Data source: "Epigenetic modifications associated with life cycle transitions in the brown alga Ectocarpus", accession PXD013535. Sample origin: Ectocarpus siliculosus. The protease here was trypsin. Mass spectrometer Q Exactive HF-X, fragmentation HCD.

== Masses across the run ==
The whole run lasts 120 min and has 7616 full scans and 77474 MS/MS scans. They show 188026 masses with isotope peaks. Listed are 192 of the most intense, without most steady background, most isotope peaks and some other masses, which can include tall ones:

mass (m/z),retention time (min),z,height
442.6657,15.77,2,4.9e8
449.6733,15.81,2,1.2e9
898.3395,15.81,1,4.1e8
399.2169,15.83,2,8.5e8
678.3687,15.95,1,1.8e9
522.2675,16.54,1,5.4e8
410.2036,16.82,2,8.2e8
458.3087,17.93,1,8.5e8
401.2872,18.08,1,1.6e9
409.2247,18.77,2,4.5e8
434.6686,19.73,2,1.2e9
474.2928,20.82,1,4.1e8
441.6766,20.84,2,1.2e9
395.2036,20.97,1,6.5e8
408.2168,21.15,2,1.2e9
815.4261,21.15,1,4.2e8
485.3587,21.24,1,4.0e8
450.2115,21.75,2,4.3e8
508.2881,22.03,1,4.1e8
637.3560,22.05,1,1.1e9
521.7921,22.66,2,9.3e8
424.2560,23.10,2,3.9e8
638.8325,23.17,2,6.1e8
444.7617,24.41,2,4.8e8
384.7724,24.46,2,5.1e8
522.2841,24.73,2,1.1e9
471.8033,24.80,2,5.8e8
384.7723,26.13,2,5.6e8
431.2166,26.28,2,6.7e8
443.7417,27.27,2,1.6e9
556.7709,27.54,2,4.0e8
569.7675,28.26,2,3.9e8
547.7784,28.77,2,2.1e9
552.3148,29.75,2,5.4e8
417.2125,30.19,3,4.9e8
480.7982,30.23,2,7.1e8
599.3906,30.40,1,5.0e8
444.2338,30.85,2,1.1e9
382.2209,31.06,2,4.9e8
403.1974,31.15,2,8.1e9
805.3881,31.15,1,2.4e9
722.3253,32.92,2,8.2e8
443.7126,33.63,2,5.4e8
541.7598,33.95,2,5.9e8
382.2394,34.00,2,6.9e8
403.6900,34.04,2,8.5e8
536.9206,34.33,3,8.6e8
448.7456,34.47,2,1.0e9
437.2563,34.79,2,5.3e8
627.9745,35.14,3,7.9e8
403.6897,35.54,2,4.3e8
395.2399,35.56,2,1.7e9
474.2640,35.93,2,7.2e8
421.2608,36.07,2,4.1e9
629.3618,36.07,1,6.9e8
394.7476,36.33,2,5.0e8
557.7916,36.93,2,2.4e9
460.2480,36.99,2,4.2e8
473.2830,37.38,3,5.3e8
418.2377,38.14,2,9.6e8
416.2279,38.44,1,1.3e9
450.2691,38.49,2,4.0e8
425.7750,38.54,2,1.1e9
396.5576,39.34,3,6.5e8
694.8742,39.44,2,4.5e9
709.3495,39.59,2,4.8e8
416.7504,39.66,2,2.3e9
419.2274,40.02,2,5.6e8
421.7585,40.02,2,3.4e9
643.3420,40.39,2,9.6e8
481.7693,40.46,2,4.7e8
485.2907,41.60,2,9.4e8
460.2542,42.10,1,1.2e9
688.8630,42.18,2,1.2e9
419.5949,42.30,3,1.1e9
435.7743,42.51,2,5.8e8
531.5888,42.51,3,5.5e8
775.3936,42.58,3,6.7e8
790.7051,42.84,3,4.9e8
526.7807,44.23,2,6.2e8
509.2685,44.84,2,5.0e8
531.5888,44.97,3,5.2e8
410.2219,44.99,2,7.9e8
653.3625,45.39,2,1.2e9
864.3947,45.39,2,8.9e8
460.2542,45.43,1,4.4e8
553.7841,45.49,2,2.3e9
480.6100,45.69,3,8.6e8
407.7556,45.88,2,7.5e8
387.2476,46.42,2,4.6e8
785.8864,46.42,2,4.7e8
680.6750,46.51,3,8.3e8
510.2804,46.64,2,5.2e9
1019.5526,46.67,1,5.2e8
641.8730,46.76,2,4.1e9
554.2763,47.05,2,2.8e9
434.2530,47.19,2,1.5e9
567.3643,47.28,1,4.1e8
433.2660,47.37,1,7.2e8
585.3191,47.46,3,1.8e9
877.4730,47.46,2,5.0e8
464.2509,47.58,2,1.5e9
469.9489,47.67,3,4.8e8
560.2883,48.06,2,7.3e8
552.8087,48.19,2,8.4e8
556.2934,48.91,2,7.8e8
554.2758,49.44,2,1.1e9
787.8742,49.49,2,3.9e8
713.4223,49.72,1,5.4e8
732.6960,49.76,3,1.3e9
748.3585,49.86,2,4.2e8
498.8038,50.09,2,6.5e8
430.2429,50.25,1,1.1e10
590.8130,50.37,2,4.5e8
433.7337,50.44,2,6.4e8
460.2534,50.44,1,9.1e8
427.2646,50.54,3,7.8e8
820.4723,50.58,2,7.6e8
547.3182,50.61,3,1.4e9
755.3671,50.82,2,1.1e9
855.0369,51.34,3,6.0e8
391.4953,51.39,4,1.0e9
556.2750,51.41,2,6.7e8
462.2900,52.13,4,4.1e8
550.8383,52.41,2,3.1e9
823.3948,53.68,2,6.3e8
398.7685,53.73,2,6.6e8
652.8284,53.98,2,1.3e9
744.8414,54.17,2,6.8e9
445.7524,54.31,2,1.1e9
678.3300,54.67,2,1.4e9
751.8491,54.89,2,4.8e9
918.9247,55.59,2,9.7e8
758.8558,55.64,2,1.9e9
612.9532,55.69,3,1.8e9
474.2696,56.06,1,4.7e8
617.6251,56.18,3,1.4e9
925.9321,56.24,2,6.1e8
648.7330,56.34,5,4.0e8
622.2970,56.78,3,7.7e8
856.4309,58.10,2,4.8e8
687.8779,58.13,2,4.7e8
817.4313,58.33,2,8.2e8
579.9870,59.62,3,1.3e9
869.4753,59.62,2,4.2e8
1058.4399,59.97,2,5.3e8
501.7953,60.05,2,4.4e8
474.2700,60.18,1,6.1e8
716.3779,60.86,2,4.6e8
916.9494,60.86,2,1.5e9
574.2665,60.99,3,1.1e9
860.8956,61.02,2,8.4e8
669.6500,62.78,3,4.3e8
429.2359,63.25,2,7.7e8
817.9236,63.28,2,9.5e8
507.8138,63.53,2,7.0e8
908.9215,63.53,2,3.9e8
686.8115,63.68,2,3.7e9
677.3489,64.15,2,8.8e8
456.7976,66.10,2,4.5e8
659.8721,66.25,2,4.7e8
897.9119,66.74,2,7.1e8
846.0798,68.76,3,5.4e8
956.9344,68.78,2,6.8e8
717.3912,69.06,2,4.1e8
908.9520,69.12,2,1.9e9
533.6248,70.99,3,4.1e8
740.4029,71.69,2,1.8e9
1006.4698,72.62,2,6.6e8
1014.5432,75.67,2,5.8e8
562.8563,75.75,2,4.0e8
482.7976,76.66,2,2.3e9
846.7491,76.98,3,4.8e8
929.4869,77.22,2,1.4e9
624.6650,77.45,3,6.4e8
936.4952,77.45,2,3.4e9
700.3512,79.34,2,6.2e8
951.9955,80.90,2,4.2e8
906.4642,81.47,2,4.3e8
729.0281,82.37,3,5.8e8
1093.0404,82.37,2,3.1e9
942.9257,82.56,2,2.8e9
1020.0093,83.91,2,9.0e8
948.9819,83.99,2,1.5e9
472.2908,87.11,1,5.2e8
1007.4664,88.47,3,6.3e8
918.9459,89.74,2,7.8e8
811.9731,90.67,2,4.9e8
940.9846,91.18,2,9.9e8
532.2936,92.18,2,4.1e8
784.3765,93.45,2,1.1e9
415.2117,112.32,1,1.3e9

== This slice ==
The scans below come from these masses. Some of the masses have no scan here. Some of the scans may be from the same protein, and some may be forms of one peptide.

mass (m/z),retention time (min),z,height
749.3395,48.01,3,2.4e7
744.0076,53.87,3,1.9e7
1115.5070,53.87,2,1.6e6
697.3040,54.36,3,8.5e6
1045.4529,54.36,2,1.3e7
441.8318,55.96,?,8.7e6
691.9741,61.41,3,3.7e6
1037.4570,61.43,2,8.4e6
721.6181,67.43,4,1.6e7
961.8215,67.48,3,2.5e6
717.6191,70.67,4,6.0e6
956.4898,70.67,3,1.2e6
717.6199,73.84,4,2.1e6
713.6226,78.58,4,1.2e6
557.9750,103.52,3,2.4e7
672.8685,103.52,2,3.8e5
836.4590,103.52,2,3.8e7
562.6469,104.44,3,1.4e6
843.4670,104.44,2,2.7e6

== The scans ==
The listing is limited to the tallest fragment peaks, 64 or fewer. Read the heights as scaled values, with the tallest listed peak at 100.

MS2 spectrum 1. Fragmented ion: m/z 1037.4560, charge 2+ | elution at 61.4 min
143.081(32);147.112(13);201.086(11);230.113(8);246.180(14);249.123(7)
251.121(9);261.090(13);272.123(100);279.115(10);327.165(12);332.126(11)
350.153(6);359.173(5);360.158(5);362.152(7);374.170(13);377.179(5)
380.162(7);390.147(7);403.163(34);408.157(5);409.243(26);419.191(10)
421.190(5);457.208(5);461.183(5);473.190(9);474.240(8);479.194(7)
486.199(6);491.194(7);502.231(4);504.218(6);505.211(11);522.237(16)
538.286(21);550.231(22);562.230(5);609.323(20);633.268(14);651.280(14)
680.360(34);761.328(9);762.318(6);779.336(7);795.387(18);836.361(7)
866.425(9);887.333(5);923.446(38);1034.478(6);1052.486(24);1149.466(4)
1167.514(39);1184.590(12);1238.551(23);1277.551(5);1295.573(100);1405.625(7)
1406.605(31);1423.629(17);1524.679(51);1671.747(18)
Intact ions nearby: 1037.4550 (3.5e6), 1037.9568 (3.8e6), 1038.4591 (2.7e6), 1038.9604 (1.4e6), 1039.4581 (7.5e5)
Assigned peaks: 147.11 is y1 | 246.18 is y2 | 409.24 is y3 | 538.29 is y4 | 609.32 is y5 | 680.36 is y6 | 795.39 is y7 | 866.43 is y8 | 923.45 is y9 | 1052.49 is y10 | 1167.51 is y11 | 1238.55 is y12 | 1295.57 is y13 | 1423.63 is y14 | 1524.68 is y15 | 1671.75 is y16 | 143.08 is b2 | 272.12 is b3 | 403.16 is b4 | 550.23 is b5 | 651.28 is b6 | 779.34 is b7 | 836.36 is b8 | 1034.48 is y10-H2O | 1277.55 is y13-H2O | 1405.63 is y14-H2O | 1406.61 is y14-NH3 | 633.27 is b6-H2O | 761.33 is b7-H2O | 762.32 is b7-NH3 | 522.24 is a5 | 201.09 is AE internal | 230.11 is TQ internal | 249.12 is FT internal | 251.12 is MF-CO internal | 261.09 is EM internal | 279.12 is MF internal | 332.13 is AEM internal | 359.17 is FTQ-H2O internal | 362.15 is MFT-H2O internal | 377.18 is FTQ internal | 380.16 is MFT internal | 390.15 is EMF-H2O internal | 408.16 is EMF internal | 479.19 is AEMF internal
Top hit: AAEMFTQGADEGADAAEYVK [firm, 99%]

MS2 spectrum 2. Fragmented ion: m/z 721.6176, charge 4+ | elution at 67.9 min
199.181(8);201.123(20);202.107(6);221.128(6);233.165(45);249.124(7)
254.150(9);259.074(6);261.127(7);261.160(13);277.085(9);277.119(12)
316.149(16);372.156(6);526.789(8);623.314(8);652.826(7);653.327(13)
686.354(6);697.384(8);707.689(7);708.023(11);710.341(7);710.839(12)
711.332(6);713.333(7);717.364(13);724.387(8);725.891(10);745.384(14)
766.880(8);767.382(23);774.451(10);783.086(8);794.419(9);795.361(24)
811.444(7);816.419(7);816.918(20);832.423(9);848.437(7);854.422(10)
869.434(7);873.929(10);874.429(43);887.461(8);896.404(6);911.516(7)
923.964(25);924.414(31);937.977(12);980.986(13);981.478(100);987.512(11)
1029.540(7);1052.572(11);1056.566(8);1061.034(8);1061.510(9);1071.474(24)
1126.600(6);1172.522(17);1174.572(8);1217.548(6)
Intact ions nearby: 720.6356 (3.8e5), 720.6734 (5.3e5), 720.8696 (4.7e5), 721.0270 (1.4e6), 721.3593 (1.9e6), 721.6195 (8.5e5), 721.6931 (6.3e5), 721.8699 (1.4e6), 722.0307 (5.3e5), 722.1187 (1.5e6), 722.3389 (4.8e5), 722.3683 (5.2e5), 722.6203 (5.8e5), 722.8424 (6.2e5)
Assigned peaks: 774.45 is y7 | 911.52 is y8 | 1126.60 is y11 | 697.38 is y14++ | 725.89 is y15++ | 794.42 is y16++ | 887.46 is y18++ | 937.98 is y19++ | 987.51 is y20++ | 1061.03 is y21++ | 707.69 is y21+++ | 745.38 is y22+++ | 783.09 is y23+++ | 261.16 is b2 | 233.17 is a2 | 717.36 is precursor-NH3++++ | 708.02 is y21+++ isotope
Top hit: FIEM[+15.9949]ILM[+15.9949]VTADHGPAVSGAHNTIVTAR [firm, 99%]

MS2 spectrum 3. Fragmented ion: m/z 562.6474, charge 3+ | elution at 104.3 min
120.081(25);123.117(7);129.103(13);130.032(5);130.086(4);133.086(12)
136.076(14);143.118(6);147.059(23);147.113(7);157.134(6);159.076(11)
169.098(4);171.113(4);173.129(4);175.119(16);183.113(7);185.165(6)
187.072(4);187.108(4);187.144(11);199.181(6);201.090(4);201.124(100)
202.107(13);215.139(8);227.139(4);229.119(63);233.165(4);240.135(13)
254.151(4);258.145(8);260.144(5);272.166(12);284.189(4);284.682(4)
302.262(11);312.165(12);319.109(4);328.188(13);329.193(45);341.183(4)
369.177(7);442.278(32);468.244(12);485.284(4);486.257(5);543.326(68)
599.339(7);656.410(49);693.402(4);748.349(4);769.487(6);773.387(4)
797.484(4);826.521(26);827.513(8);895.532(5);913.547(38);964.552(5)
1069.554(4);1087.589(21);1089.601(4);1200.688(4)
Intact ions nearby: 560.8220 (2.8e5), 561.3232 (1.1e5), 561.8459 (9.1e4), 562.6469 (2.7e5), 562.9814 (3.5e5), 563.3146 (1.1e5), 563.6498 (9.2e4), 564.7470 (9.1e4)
Assigned peaks: 175.12 is y1 | 329.19 is y3 | 442.28 is y4 | 543.33 is y5 | 272.17 is y5++ | 656.41 is y6 | 769.49 is y7 | 826.52 is y8 | 913.55 is y9 | 1087.59 is y10 | 1200.69 is y11 | 229.12 is b2 | 328.19 is b3 | 486.26 is b5 | 599.34 is b6 | 773.39 is b7 | 312.17 is y3-NH3 | 895.53 is y9-H2O | 468.24 is b5-H2O | 201.12 is a2 | 143.12 is GL-CO internal | 159.08 is SA internal | 169.10 is VS-H2O internal | 171.11 is GL internal | 187.11 is VS internal | 187.14 is LT-CO internal | 215.14 is LT internal | 240.14 is VSA-H2O internal | 258.15 is VSA internal | 319.11 is C[+71.0371]SG internal
Top hit: DLVSALC[+71.0371]SGLLTIGPR [good, 90%]

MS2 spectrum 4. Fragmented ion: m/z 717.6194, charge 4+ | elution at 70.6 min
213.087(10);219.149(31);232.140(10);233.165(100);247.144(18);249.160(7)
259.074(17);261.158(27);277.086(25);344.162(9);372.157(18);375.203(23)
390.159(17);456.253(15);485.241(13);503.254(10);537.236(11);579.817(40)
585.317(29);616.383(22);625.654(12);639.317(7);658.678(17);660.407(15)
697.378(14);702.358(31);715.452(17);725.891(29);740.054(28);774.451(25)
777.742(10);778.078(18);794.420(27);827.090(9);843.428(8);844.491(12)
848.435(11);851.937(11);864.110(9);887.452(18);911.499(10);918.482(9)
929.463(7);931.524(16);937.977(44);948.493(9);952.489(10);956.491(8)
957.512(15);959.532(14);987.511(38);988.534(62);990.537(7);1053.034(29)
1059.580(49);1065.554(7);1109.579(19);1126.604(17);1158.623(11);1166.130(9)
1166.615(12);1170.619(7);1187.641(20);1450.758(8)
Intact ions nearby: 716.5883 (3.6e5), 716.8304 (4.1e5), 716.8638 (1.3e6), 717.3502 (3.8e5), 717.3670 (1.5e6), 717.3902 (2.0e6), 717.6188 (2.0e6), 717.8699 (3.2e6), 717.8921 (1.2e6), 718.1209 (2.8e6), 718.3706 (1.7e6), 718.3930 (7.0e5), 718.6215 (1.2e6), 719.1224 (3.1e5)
Against scan 2, the neutral mass is about 15.99 Da lighter. The peaks in common include that scan's y8, y11, y14++, y15++, y16++, y18++, y19++ and y20++. Moved by the same mass, divided by the ion's charge: scan 2's y21++ to 1053.03, y21+++ to 702.36, y22+++ to 740.05, y23+++ to 777.74.
Assigned peaks: 660.41 is y6 | 774.45 is y7 | 911.50 is y8 | 456.25 is y8++ | 1126.60 is y11 | 697.38 is y14++ | 1450.76 is y15 | 725.89 is y15++ | 794.42 is y16++ | 851.94 is y17++ | 887.45 is y18++ | 937.98 is y19++ | 625.65 is y19+++ | 987.51 is y20++ | 658.68 is y20+++ | 1053.03 is y21++ | 702.36 is y21+++ | 1109.58 is y22++ | 740.05 is y22+++ | 1166.13 is y23++ | 777.74 is y23+++ | 261.16 is b2 | 537.24 is b4 | 843.43 is y17-NH3++ | 929.46 is y19-NH3++ | 233.17 is a2 | 956.49 is precursor+++ | 259.07 is EM[+15.9949]-H2O internal | 277.09 is EM[+15.9949] internal | 503.25 is IEM[+15.9949]I internal | 778.08 is y23+++ isotope
Top hit: FIEM[+15.9949]ILMVTADHGPAVSGAHNTIVTAR [firm, 99%]
Likely co-fragmented peptide: FVQAGSEVSALLGR (2+, m/z 717.39): 232.14 is y2 | 247.14 is b2 | 375.20 is b3 | 844.49 is y8 | 931.52 is y9 | 1059.58 is y11 | 1187.64 is y12

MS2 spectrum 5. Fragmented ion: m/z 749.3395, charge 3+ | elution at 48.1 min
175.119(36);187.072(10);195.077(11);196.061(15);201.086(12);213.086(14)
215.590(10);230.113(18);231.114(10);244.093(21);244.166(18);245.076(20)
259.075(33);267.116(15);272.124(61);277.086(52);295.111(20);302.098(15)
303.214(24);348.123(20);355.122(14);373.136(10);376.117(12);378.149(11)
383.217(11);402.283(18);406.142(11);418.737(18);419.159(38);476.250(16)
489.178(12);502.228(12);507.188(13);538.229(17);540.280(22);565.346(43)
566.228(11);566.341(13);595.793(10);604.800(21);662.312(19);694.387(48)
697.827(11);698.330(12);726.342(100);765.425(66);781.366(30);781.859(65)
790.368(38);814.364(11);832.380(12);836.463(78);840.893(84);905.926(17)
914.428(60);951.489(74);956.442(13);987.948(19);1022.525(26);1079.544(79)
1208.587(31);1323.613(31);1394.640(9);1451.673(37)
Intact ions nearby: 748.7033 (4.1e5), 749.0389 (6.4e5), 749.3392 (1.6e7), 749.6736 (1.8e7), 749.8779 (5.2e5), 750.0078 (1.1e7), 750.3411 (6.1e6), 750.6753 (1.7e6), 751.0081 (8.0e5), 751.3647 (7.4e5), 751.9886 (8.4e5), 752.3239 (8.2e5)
Assigned peaks: 175.12 is y1 | 303.21 is y2 | 402.28 is y3 | 565.35 is y4 | 694.39 is y5 | 765.43 is y6 | 383.22 is y6++ | 836.46 is y7 | 418.74 is y7++ | 951.49 is y8 | 476.25 is y8++ | 1022.53 is y9 | 1079.54 is y10 | 540.28 is y10++ | 1208.59 is y11 | 604.80 is y11++ | 1323.61 is y12 | 662.31 is y12++ | 697.83 is y13++ | 1451.67 is y14 | 726.34 is y14++ | 790.37 is y15++ | 840.89 is y16++ | 914.43 is y17++ | 987.95 is y18++ | 272.12 is b3 | 419.16 is b4 | 566.23 is b5 | 595.79 is y11-H2O++ | 781.37 is y15-H2O++ | 781.86 is y15-NH3++ | 832.38 is y16-NH3++ | 502.23 is b5-CH4SO | 538.23 is a5 | 187.07 is AD internal | 201.09 is AE internal | 230.11 is TQ internal | 244.09 is GAD internal | 245.08 is DE internal | 259.08 is EM[+15.9949]-H2O internal | 267.12 is M[+15.9949]F-CO internal | 277.09 is EM[+15.9949] internal | 295.11 is M[+15.9949]F internal | 302.10 is DEG internal | 348.12 is AEM[+15.9949] internal | 373.14 is GADE internal | 698.33 is y13++ isotope
Top hit: AAEM[+15.9949]FTQGADEGADAAEYVKR [firm, 99%]

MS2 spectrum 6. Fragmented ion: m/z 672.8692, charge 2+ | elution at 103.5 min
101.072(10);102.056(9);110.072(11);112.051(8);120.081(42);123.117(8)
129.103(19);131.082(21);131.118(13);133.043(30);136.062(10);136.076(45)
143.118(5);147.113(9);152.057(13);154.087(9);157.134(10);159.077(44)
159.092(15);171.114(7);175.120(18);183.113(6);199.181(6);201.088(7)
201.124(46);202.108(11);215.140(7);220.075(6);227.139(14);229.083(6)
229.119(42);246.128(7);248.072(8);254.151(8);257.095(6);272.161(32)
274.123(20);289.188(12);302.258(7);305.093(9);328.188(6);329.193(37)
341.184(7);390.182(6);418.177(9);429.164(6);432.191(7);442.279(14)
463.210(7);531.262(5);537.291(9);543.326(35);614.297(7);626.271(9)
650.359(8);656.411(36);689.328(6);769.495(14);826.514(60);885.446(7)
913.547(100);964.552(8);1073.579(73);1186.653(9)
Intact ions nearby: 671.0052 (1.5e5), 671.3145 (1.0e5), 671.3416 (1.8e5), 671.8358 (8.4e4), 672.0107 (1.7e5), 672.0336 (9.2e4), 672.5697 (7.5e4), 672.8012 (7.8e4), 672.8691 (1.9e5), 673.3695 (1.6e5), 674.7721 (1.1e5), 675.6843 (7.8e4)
Relative to scan 3, this peptide measures about 341.20 Da lighter. Recurring here: that scan's y1, y3, y4, y5, y6, y7, y8 and y9. Shifted by that mass: that scan's b7 to 432.19 (b4 here).
Assigned peaks: 175.12 is y1 | 329.19 is y3 | 442.28 is y4 | 543.33 is y5 | 656.41 is y6 | 769.50 is y7 | 826.51 is y8 | 913.55 is y9 | 537.29 is y10++ | 1186.65 is y11 | 159.08 is b2 | 272.16 is b3 | 432.19 is b4 | 689.33 is b7 | 1073.58 is b11 | 254.15 is b3-H2O | 885.45 is b9-H2O | 131.08 is a2 | 143.12 is GL-CO internal | 171.11 is GL internal | 215.14 is LT internal | 220.08 is C[+57.0215]S-CO internal | 246.13 is LC[+57.0215]-CO internal | 248.07 is C[+57.0215]S internal | 274.12 is LC[+57.0215] internal | 305.09 is C[+57.0215]SG internal | 418.18 is LC[+57.0215]SG internal | 133.04 is immonium C(cam)
Top hit: SALC[+57.0215]SGLLTIGPR [firm, 99%]

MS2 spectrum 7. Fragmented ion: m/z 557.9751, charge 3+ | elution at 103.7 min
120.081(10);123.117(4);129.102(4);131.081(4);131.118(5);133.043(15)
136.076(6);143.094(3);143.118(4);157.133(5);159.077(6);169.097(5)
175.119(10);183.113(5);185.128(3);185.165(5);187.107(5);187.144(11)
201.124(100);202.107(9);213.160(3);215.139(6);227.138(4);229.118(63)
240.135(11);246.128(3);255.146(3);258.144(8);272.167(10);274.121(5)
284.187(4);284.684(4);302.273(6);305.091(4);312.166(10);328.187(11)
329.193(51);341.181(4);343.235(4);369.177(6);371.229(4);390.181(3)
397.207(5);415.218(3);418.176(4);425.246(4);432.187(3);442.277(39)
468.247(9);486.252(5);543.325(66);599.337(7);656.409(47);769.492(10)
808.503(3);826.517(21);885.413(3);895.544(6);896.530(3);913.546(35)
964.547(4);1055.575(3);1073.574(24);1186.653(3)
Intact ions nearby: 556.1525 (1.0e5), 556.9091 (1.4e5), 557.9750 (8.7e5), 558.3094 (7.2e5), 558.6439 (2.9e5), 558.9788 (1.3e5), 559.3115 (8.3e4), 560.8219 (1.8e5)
Against scan 3, this peptide measures about 14.02 Da lighter. Shared peaks include scan 3's y1, y3, y4, y5, y6, y7, y8 and y9. Moved by the same mass: that scan's y10 to 1073.57, y11 to 1186.65.
Assigned peaks: 175.12 is y1 | 329.19 is y3 | 442.28 is y4 | 543.33 is y5 | 656.41 is y6 | 769.49 is y7 | 826.52 is y8 | 913.55 is y9 | 1073.57 is y10 | 1186.65 is y11 | 229.12 is b2 | 328.19 is b3 | 415.22 is b4 | 486.25 is b5 | 599.34 is b6 | 255.15 is y2-NH3 | 312.17 is y3-NH3 | 425.25 is y4-NH3 | 808.50 is y8-H2O | 1055.58 is y10-H2O | 397.21 is b4-H2O | 468.25 is b5-H2O | 885.41 is b9-H2O | 201.12 is a2 | 131.08 is SA-CO internal | 157.13 is AL-CO internal | 159.08 is SA internal | 169.10 is VS-H2O internal | 185.13 is AL internal | 185.17 is LV-CO internal | 187.11 is VS internal | 187.14 is LT-CO internal | 213.16 is LV internal | 215.14 is LT internal | 240.14 is VSA-H2O internal | 246.13 is LC[+57.0215]-CO internal | 258.14 is VSA internal | 274.12 is LC[+57.0215] internal | 305.09 is C[+57.0215]SG internal | 371.23 is LVSA internal | 418.18 is LC[+57.0215]SG internal | 432.19 is SALC[+57.0215] internal | 133.04 is immonium C(cam)
Top hit: DLVSALC[+57.0215]SGLLTIGPR [firm, 99%]

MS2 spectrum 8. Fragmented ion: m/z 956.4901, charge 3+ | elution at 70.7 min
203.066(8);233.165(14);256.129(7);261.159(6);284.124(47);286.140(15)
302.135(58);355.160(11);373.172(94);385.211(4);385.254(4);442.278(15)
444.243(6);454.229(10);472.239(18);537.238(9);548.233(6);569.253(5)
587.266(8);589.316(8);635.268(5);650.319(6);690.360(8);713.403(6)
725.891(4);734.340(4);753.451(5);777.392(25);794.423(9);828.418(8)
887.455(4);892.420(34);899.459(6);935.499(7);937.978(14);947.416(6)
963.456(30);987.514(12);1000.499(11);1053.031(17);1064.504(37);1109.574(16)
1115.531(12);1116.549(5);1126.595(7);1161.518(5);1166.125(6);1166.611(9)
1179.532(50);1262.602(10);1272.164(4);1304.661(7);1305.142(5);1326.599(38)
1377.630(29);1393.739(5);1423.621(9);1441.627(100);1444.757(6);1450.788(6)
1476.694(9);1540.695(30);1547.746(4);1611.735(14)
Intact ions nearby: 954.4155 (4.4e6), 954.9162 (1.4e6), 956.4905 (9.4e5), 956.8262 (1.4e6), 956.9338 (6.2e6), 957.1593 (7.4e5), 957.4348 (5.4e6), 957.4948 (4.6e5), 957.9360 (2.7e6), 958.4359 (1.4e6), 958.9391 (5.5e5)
The same neutral mass as scan 4, in a different charge state and at about the same time. Shared peaks include that scan's y15++, y16++, y18++, y19++, y20++, y21++, y22++ and y23++.
Assigned peaks: 1126.60 is y11 | 1393.74 is y14 | 1450.79 is y15 | 725.89 is y15++ | 794.42 is y16++ | 887.46 is y18++ | 937.98 is y19++ | 987.51 is y20++ | 1053.03 is y21++ | 1109.57 is y22++ | 1166.13 is y23++ | 261.16 is b2 | 537.24 is b4 | 650.32 is b5 | 1262.60 is b11-H2O | 233.17 is a2
Top hit: FIEM[+15.9949]ILMVTADHGPAVSGAHNTIVTAR [good, 90%]
Likely co-fragmented peptide: DSVAVDFDTADSTM[+15.9949]GPLR (2+, m/z 956.93): 203.07 is b2 | 302.14 is b3 | 373.17 is b4 | 385.25 is y3 | 442.28 is y4 | 472.24 is b5 | 587.27 is b6 | 589.32 is y5 | 690.36 is y6 | 734.34 is b7 | 777.39 is y7 | 892.42 is y8 | 963.46 is y9 | 1064.50 is y10 | 1179.53 is y11 | 1326.60 is y12 | 1441.63 is y13 | 1540.70 is y14 | 1611.74 is y15

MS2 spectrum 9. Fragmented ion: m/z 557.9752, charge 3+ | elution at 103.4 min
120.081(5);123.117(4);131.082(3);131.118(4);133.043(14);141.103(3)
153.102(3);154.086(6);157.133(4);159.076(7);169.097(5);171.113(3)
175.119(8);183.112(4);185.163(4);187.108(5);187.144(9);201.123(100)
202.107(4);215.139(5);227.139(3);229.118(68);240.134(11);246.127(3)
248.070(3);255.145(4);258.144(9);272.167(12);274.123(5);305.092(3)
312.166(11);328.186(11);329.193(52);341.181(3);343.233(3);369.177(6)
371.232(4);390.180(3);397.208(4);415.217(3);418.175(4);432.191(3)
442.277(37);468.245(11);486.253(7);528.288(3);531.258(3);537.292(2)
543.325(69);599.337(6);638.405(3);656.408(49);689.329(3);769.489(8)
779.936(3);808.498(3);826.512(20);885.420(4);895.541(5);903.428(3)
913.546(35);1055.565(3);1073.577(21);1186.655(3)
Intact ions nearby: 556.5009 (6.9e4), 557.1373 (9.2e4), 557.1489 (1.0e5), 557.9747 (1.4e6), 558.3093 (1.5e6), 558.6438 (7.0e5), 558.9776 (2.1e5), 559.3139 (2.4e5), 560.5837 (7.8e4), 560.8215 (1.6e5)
Same precursor as scan 7 and at about the same time. Recurring here: scan 7's y4, y5, y6, y7, y8, y9, y10 and y11.
Assigned peaks: 175.12 is y1 | 329.19 is y3 | 442.28 is y4 | 543.33 is y5 | 656.41 is y6 | 769.49 is y7 | 826.51 is y8 | 913.55 is y9 | 1073.58 is y10 | 537.29 is y10++ | 1186.66 is y11 | 229.12 is b2 | 328.19 is b3 | 415.22 is b4 | 486.25 is b5 | 599.34 is b6 | 903.43 is b9 | 255.15 is y2-NH3 | 312.17 is y3-NH3 | 808.50 is y8-H2O | 895.54 is y9-H2O | 1055.57 is y10-H2O | 528.29 is y10-H2O++ | 397.21 is b4-H2O | 468.25 is b5-H2O | 885.42 is b9-H2O | 201.12 is a2 | 131.08 is SA-CO internal | 159.08 is SA internal | 169.10 is VS-H2O internal | 171.11 is GL internal | 187.11 is VS internal | 187.14 is LT-CO internal | 215.14 is LT internal | 240.13 is VSA-H2O internal | 246.13 is LC[+57.0215]-CO internal | 248.07 is C[+57.0215]S internal | 258.14 is VSA internal | 274.12 is LC[+57.0215] internal | 305.09 is C[+57.0215]SG internal | 371.23 is LVSA internal | 418.18 is LC[+57.0215]SG internal | 432.19 is SALC[+57.0215] internal | 133.04 is immonium C(cam)
Top hit: DLVSALC[+57.0215]SGLLTIGPR [firm, 99%]

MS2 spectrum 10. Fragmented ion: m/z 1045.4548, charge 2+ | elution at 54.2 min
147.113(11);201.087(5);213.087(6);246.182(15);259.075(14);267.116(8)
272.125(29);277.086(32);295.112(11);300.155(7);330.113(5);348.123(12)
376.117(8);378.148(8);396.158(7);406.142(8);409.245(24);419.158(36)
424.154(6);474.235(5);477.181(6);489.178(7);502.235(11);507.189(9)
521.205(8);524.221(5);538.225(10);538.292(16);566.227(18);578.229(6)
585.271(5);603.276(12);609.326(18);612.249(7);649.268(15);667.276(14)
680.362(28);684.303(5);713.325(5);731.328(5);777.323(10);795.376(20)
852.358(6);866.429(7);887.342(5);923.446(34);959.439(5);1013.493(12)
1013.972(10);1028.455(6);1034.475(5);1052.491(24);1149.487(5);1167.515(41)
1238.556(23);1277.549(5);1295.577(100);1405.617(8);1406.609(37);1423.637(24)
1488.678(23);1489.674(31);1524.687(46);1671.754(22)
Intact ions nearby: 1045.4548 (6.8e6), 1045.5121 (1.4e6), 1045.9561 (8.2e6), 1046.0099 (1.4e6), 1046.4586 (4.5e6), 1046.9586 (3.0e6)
Against scan 1, the neutral mass is about 16.00 Da heavier. Recurring here: scan 1's y9, y10, y11, y12, y13, y14, y15 and y16. Shifted by that mass: scan 1's b4 to 419.16, b5 to 566.23, b6 to 667.28, b8 to 852.36.
Assigned peaks: 147.11 is y1 | 246.18 is y2 | 409.25 is y3 | 538.29 is y4 | 609.33 is y5 | 680.36 is y6 | 866.43 is y8 | 923.45 is y9 | 1052.49 is y10 | 1167.52 is y11 | 1238.56 is y12 | 1295.58 is y13 | 1423.64 is y14 | 1524.69 is y15 | 1671.75 is y16 | 272.13 is b3 | 419.16 is b4 | 566.23 is b5 | 667.28 is b6 | 852.36 is b8 | 1034.48 is y10-H2O | 1405.62 is y14-H2O | 1406.61 is y14-NH3 | 603.28 is b6-CH4SO | 649.27 is b6-H2O | 777.32 is b7-H2O | 201.09 is AE internal | 259.08 is EM[+15.9949]-H2O internal | 267.12 is M[+15.9949]F-CO internal | 277.09 is EM[+15.9949] internal | 295.11 is M[+15.9949]F internal | 330.11 is AEM[+15.9949]-H2O internal | 348.12 is AEM[+15.9949] internal | 378.15 is M[+15.9949]FT-H2O internal | 396.16 is M[+15.9949]FT internal | 406.14 is EM[+15.9949]F-H2O internal | 424.15 is EM[+15.9949]F internal | 524.22 is M[+15.9949]FTQ internal
Top hit: AAEM[+15.9949]FTQGADEGADAAEYVK [firm, 99%]

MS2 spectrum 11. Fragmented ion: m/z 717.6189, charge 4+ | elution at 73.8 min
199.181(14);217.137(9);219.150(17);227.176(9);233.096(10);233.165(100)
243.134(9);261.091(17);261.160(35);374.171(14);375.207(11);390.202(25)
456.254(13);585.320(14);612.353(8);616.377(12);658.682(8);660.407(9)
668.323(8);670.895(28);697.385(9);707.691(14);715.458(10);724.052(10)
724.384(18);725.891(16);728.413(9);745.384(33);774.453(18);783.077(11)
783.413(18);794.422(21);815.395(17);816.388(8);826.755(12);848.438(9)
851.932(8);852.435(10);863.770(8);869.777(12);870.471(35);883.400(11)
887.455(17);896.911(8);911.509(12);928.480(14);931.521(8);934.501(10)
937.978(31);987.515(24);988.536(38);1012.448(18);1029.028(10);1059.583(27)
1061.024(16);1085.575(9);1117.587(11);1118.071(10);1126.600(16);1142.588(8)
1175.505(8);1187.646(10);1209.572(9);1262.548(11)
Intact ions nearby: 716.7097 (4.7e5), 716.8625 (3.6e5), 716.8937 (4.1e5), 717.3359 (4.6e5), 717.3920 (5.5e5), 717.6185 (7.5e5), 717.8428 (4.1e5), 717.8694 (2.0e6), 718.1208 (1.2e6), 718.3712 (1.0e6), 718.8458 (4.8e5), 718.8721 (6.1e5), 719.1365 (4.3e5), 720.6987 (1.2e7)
Same neutral mass as scan 8, at another charge, but 3 min later. A modification may sit on another residue here, which would move the fragments between the two sites. The peaks in common include that scan's b2, y11, y15++, y16++, y18++, y19++ and y20++.
Assigned peaks: 660.41 is y6 | 774.45 is y7 | 911.51 is y8 | 456.25 is y8++ | 1126.60 is y11 | 697.39 is y14++ | 725.89 is y15++ | 794.42 is y16++ | 851.93 is y17++ | 887.46 is y18++ | 937.98 is y19++ | 987.52 is y20++ | 658.68 is y20+++ | 1061.02 is y21++ | 707.69 is y21+++ | 1117.59 is y22++ | 745.38 is y22+++ | 783.08 is y23+++ | 826.76 is y24+++ | 869.78 is y25+++ | 261.16 is b2 | 390.20 is b3 | 1029.03 is y21-CH4SO++ | 1085.58 is y22-CH4SO++ | 233.17 is a2 | 199.18 is IL-CO internal | 227.18 is IL internal | 233.10 is EM-CO internal | 243.13 is IE internal | 261.09 is EM internal | 783.41 is y23+++ isotope | 852.44 is y17++ isotope
Top hit: FIEMILM[+15.9949]VTADHGPAVSGAHNTIVTAR [good, 90%]; FIEM[+15.9949]ILMVTADHGPAVSGAHNTIVTAR [speculative, 5%]

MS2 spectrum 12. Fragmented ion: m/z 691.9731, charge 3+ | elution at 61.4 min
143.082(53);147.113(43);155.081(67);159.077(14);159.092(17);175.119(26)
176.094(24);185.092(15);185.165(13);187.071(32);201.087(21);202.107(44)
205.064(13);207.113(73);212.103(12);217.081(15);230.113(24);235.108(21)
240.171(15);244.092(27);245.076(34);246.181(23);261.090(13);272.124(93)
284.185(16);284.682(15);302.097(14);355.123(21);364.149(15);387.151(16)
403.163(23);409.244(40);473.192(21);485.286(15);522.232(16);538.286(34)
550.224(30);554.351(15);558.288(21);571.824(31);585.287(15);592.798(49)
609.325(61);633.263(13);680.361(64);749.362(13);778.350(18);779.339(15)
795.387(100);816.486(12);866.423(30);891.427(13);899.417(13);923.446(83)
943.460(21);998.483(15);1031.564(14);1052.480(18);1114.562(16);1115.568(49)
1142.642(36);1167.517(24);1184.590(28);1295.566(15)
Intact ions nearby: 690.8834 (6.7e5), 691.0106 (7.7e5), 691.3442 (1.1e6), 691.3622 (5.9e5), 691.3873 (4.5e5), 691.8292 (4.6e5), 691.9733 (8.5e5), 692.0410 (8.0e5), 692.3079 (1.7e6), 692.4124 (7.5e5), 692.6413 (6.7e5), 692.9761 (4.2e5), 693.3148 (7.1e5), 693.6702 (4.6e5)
Same neutral mass as scan 1, in a different charge state and at about the same time. Shared peaks include that scan's y5, y6, y7, y8, y9, y10, y11 and y13.
Assigned peaks: 147.11 is y1 | 246.18 is y2 | 409.24 is y3 | 538.29 is y4 | 609.33 is y5 | 680.36 is y6 | 795.39 is y7 | 866.42 is y8 | 923.45 is y9 | 1052.48 is y10 | 1167.52 is y11 | 1295.57 is y13 | 143.08 is b2 | 272.12 is b3 | 403.16 is b4 | 779.34 is b7 | 633.26 is b6-H2O | 159.08 is AD-CO internal | 187.07 is AD internal | 201.09 is AE internal | 212.10 is TQ-H2O internal | 217.08 is DE-CO internal | 230.11 is TQ internal | 244.09 is GAD internal | 245.08 is DE internal | 261.09 is EM internal | 302.10 is DEG internal | 364.15 is AEY internal | 387.15 is DAAE internal
Top hit: AAEMFTQGADEGADAAEYVK [firm, 99%]

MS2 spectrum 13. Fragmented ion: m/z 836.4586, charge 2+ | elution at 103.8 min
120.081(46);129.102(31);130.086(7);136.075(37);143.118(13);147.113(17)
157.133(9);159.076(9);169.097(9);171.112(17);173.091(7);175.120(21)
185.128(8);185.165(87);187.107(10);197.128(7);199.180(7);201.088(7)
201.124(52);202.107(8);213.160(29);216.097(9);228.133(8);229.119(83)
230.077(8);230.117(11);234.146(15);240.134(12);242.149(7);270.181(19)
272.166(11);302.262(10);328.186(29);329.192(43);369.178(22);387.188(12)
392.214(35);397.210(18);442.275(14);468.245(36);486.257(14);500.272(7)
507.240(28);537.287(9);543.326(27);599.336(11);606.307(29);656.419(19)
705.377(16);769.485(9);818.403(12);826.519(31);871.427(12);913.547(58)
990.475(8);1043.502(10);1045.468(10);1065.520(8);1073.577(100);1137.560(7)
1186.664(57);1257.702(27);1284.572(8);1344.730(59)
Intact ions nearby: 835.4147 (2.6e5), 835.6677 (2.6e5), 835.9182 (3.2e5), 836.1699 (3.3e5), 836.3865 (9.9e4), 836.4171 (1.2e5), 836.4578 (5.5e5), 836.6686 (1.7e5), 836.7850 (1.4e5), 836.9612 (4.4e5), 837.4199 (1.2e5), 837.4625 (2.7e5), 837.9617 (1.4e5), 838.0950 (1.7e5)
The same neutral mass as scan 7, at another charge and at about the same time. Recurring here: scan 7's y4, y5, y6, y7, y8, y9, y10 and y11.
Assigned peaks: 175.12 is y1 | 329.19 is y3 | 442.28 is y4 | 543.33 is y5 | 656.42 is y6 | 769.49 is y7 | 826.52 is y8 | 913.55 is y9 | 1073.58 is y10 | 537.29 is y10++ | 1186.66 is y11 | 1257.70 is y12 | 1344.73 is y13 | 229.12 is b2 | 328.19 is b3 | 486.26 is b5 | 599.34 is b6 | 397.21 is b4-H2O | 468.25 is b5-H2O | 201.12 is a2 | 143.12 is GL-CO internal | 157.13 is AL-CO internal | 159.08 is SA internal | 169.10 is VS-H2O internal | 171.11 is GL internal | 185.13 is AL internal | 187.11 is VS internal
Top hit: DLVSALC[+57.0215]SGLLTIGPR [firm, 99%]
Likely co-fragmented peptide: VINDNFGIKEALMTTVHAM[+15.9949]TATQMVVDGTSK (4+, m/z 835.42): 147.11 is y1 | 213.16 is b2 | 234.15 is y2 | 392.21 is y4 | 507.24 is y5 | 606.31 is y6 | 705.38 is y7 | 1065.52 is y10

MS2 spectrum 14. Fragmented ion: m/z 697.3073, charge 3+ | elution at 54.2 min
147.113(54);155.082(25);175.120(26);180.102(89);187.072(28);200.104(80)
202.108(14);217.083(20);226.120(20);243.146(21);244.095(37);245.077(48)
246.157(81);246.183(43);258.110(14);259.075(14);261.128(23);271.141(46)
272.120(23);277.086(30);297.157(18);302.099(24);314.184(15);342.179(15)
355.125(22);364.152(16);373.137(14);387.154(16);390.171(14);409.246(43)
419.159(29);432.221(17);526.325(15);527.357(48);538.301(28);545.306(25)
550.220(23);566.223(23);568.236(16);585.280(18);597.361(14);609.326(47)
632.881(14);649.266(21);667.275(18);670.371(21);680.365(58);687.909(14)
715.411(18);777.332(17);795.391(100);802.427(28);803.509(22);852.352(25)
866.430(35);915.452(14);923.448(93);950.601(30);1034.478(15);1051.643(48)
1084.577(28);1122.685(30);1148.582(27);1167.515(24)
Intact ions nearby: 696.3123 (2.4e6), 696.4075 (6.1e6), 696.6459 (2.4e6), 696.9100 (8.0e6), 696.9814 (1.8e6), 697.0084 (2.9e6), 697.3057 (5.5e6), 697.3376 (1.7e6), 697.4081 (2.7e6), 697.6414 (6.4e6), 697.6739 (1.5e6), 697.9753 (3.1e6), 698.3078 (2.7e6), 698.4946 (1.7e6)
The same neutral mass as scan 10, at another charge and at about the same time. The peaks in common include scan 10's y1, y2, y3, y5, y6, y8, y9 and y11.
Assigned peaks: 147.11 is y1 | 246.18 is y2 | 409.25 is y3 | 609.33 is y5 | 680.37 is y6 | 795.39 is y7 | 866.43 is y8 | 923.45 is y9 | 1167.52 is y11 | 272.12 is b3 | 419.16 is b4 | 566.22 is b5 | 667.28 is b6 | 852.35 is b8 | 1034.48 is y10-H2O | 649.27 is b6-H2O | 777.33 is b7-H2O | 244.10 is GAD internal | 258.11 is EGA internal | 302.10 is DEG internal | 364.15 is AEY internal | 373.14 is GADE internal | 387.15 is DAAE internal
Top hit: AAEM[+15.9949]FTQGADEGADAAEYVK [firm, 99%]
Likely co-fragmented peptide: GAAAATFFKPALVK (2+, m/z 696.41): 200.10 is b3 | 271.14 is b4 | 342.18 is b5 | 527.36 is y5

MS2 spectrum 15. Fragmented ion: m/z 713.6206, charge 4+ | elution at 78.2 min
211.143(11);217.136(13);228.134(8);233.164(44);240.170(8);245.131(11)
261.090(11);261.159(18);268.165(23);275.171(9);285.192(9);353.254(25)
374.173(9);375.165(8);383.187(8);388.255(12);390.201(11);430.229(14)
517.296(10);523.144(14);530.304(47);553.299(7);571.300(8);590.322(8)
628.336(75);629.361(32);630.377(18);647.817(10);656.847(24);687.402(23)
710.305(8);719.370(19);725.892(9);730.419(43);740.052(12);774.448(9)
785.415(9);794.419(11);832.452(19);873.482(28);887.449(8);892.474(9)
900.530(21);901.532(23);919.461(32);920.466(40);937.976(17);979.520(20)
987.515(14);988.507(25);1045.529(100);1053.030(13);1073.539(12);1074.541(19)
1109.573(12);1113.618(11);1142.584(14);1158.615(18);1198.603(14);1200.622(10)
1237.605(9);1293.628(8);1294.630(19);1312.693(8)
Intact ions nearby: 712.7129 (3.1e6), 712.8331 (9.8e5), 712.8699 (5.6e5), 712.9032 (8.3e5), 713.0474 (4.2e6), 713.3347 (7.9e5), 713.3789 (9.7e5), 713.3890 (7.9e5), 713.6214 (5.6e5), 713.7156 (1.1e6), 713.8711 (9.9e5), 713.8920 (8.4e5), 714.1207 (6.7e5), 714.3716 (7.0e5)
Against scan 11, the neutral mass is about 15.99 Da lighter. Shared peaks include that scan's b2, b3, y7, y15++, y16++, y18++, y19++ and y20++. Shifted by that mass, divided by the ion's charge: that scan's y21++ to 1053.03, y22++ to 1109.57, y22+++ to 740.05.
Assigned peaks: 774.45 is y7 | 725.89 is y15++ | 794.42 is y16++ | 887.45 is y18++ | 937.98 is y19++ | 987.52 is y20++ | 1053.03 is y21++ | 1109.57 is y22++ | 740.05 is y22+++ | 261.16 is b2 | 390.20 is b3 | 785.42 is y16-H2O++ | 233.16 is a2
Top hit: FIEMILMVTADHGPAVSGAHNTIVTAR [good, 90%]

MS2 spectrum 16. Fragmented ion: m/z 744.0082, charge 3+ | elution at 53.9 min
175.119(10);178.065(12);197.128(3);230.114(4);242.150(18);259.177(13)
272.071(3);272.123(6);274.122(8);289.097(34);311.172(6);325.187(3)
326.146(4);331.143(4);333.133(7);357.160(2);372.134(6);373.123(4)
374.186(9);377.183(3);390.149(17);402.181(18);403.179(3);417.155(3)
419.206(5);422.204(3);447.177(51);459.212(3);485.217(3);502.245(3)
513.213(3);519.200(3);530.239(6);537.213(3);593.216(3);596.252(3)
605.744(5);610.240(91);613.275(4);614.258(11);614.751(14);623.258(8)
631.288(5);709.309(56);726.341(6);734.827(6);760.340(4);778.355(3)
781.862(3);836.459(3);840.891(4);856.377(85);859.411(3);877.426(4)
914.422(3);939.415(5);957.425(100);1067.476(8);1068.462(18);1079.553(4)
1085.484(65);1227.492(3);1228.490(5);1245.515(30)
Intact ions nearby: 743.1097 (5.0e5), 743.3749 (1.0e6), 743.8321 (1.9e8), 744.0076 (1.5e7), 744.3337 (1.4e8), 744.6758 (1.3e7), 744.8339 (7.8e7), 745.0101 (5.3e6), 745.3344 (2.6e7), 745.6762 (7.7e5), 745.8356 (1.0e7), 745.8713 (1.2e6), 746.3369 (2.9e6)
Relative to scan 5, the neutral mass is about 15.99 Da lighter. Recurring here: that scan's b3, y1, y7, y10, y14++, y16++ and y17++.
Assigned peaks: 175.12 is y1 | 836.46 is y7 | 1079.55 is y10 | 726.34 is y14++ | 840.89 is y16++ | 914.42 is y17++ | 272.12 is b3 | 781.86 is y15-NH3++
Top hit: AAEMFTQGADEGADAAEYVKR [good, 90%]

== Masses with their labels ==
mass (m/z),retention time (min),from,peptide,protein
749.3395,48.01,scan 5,AAEM[+15.9949]FTQGADEGADAAEYVKR,ATP-citrate synthase (D7FN48)
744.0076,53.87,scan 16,AAEMFTQGADEGADAAEYVKR,ATP-citrate synthase (D7FN48)
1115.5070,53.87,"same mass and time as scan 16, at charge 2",AAEMFTQGADEGADAAEYVKR,ATP-citrate synthase (D7FN48)
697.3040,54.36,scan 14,AAEM[+15.9949]FTQGADEGADAAEYVK,ATP-citrate synthase (D7FN48)
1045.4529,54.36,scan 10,AAEM[+15.9949]FTQGADEGADAAEYVK,ATP-citrate synthase (D7FN48)
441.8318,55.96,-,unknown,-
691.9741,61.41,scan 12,AAEMFTQGADEGADAAEYVK,ATP-citrate synthase (D7FN48)
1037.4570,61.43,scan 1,AAEMFTQGADEGADAAEYVK,ATP-citrate synthase (D7FN48)
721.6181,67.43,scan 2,FIEM[+15.9949]ILM[+15.9949]VTADHGPAVSGAHNTIVTAR,ATP-citrate synthase (D7FN48)
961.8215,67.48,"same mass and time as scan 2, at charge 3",FIEM[+15.9949]ILM[+15.9949]VTADHGPAVSGAHNTIVTAR,ATP-citrate synthase (D7FN48)
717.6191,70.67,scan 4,FIEM[+15.9949]ILMVTADHGPAVSGAHNTIVTAR,ATP-citrate synthase (D7FN48)
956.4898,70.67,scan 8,FIEM[+15.9949]ILMVTADHGPAVSGAHNTIVTAR,ATP-citrate synthase (D7FN48)
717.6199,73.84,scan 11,FIEMILM[+15.9949]VTADHGPAVSGAHNTIVTAR (site uncertain),ATP-citrate synthase (D7FN48)
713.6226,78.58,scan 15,FIEMILMVTADHGPAVSGAHNTIVTAR,ATP-citrate synthase (D7FN48)
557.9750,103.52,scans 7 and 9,DLVSALC[+57.0215]SGLLTIGPR,ATP-citrate synthase (D7FN48)
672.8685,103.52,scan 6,SALC[+57.0215]SGLLTIGPR,ATP-citrate synthase (D7FN48)
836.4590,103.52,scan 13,DLVSALC[+57.0215]SGLLTIGPR,ATP-citrate synthase (D7FN48)
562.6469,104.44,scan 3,DLVSALC[+71.0371]SGLLTIGPR,ATP-citrate synthase (D7FN48)
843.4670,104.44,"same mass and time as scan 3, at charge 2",DLVSALC[+71.0371]SGLLTIGPR,ATP-citrate synthase (D7FN48)

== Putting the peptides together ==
- Scans 1, 2, 3, 4, 5, 6, 7, 8, 9, 10, 11, 12, 13, 14, 15 and 16: 5 peptides of ATP-citrate synthase (Esi_0175_0014, D7FN48). These scans cover residues 890-916, 920-935 and 943-963 of its 1098 residues.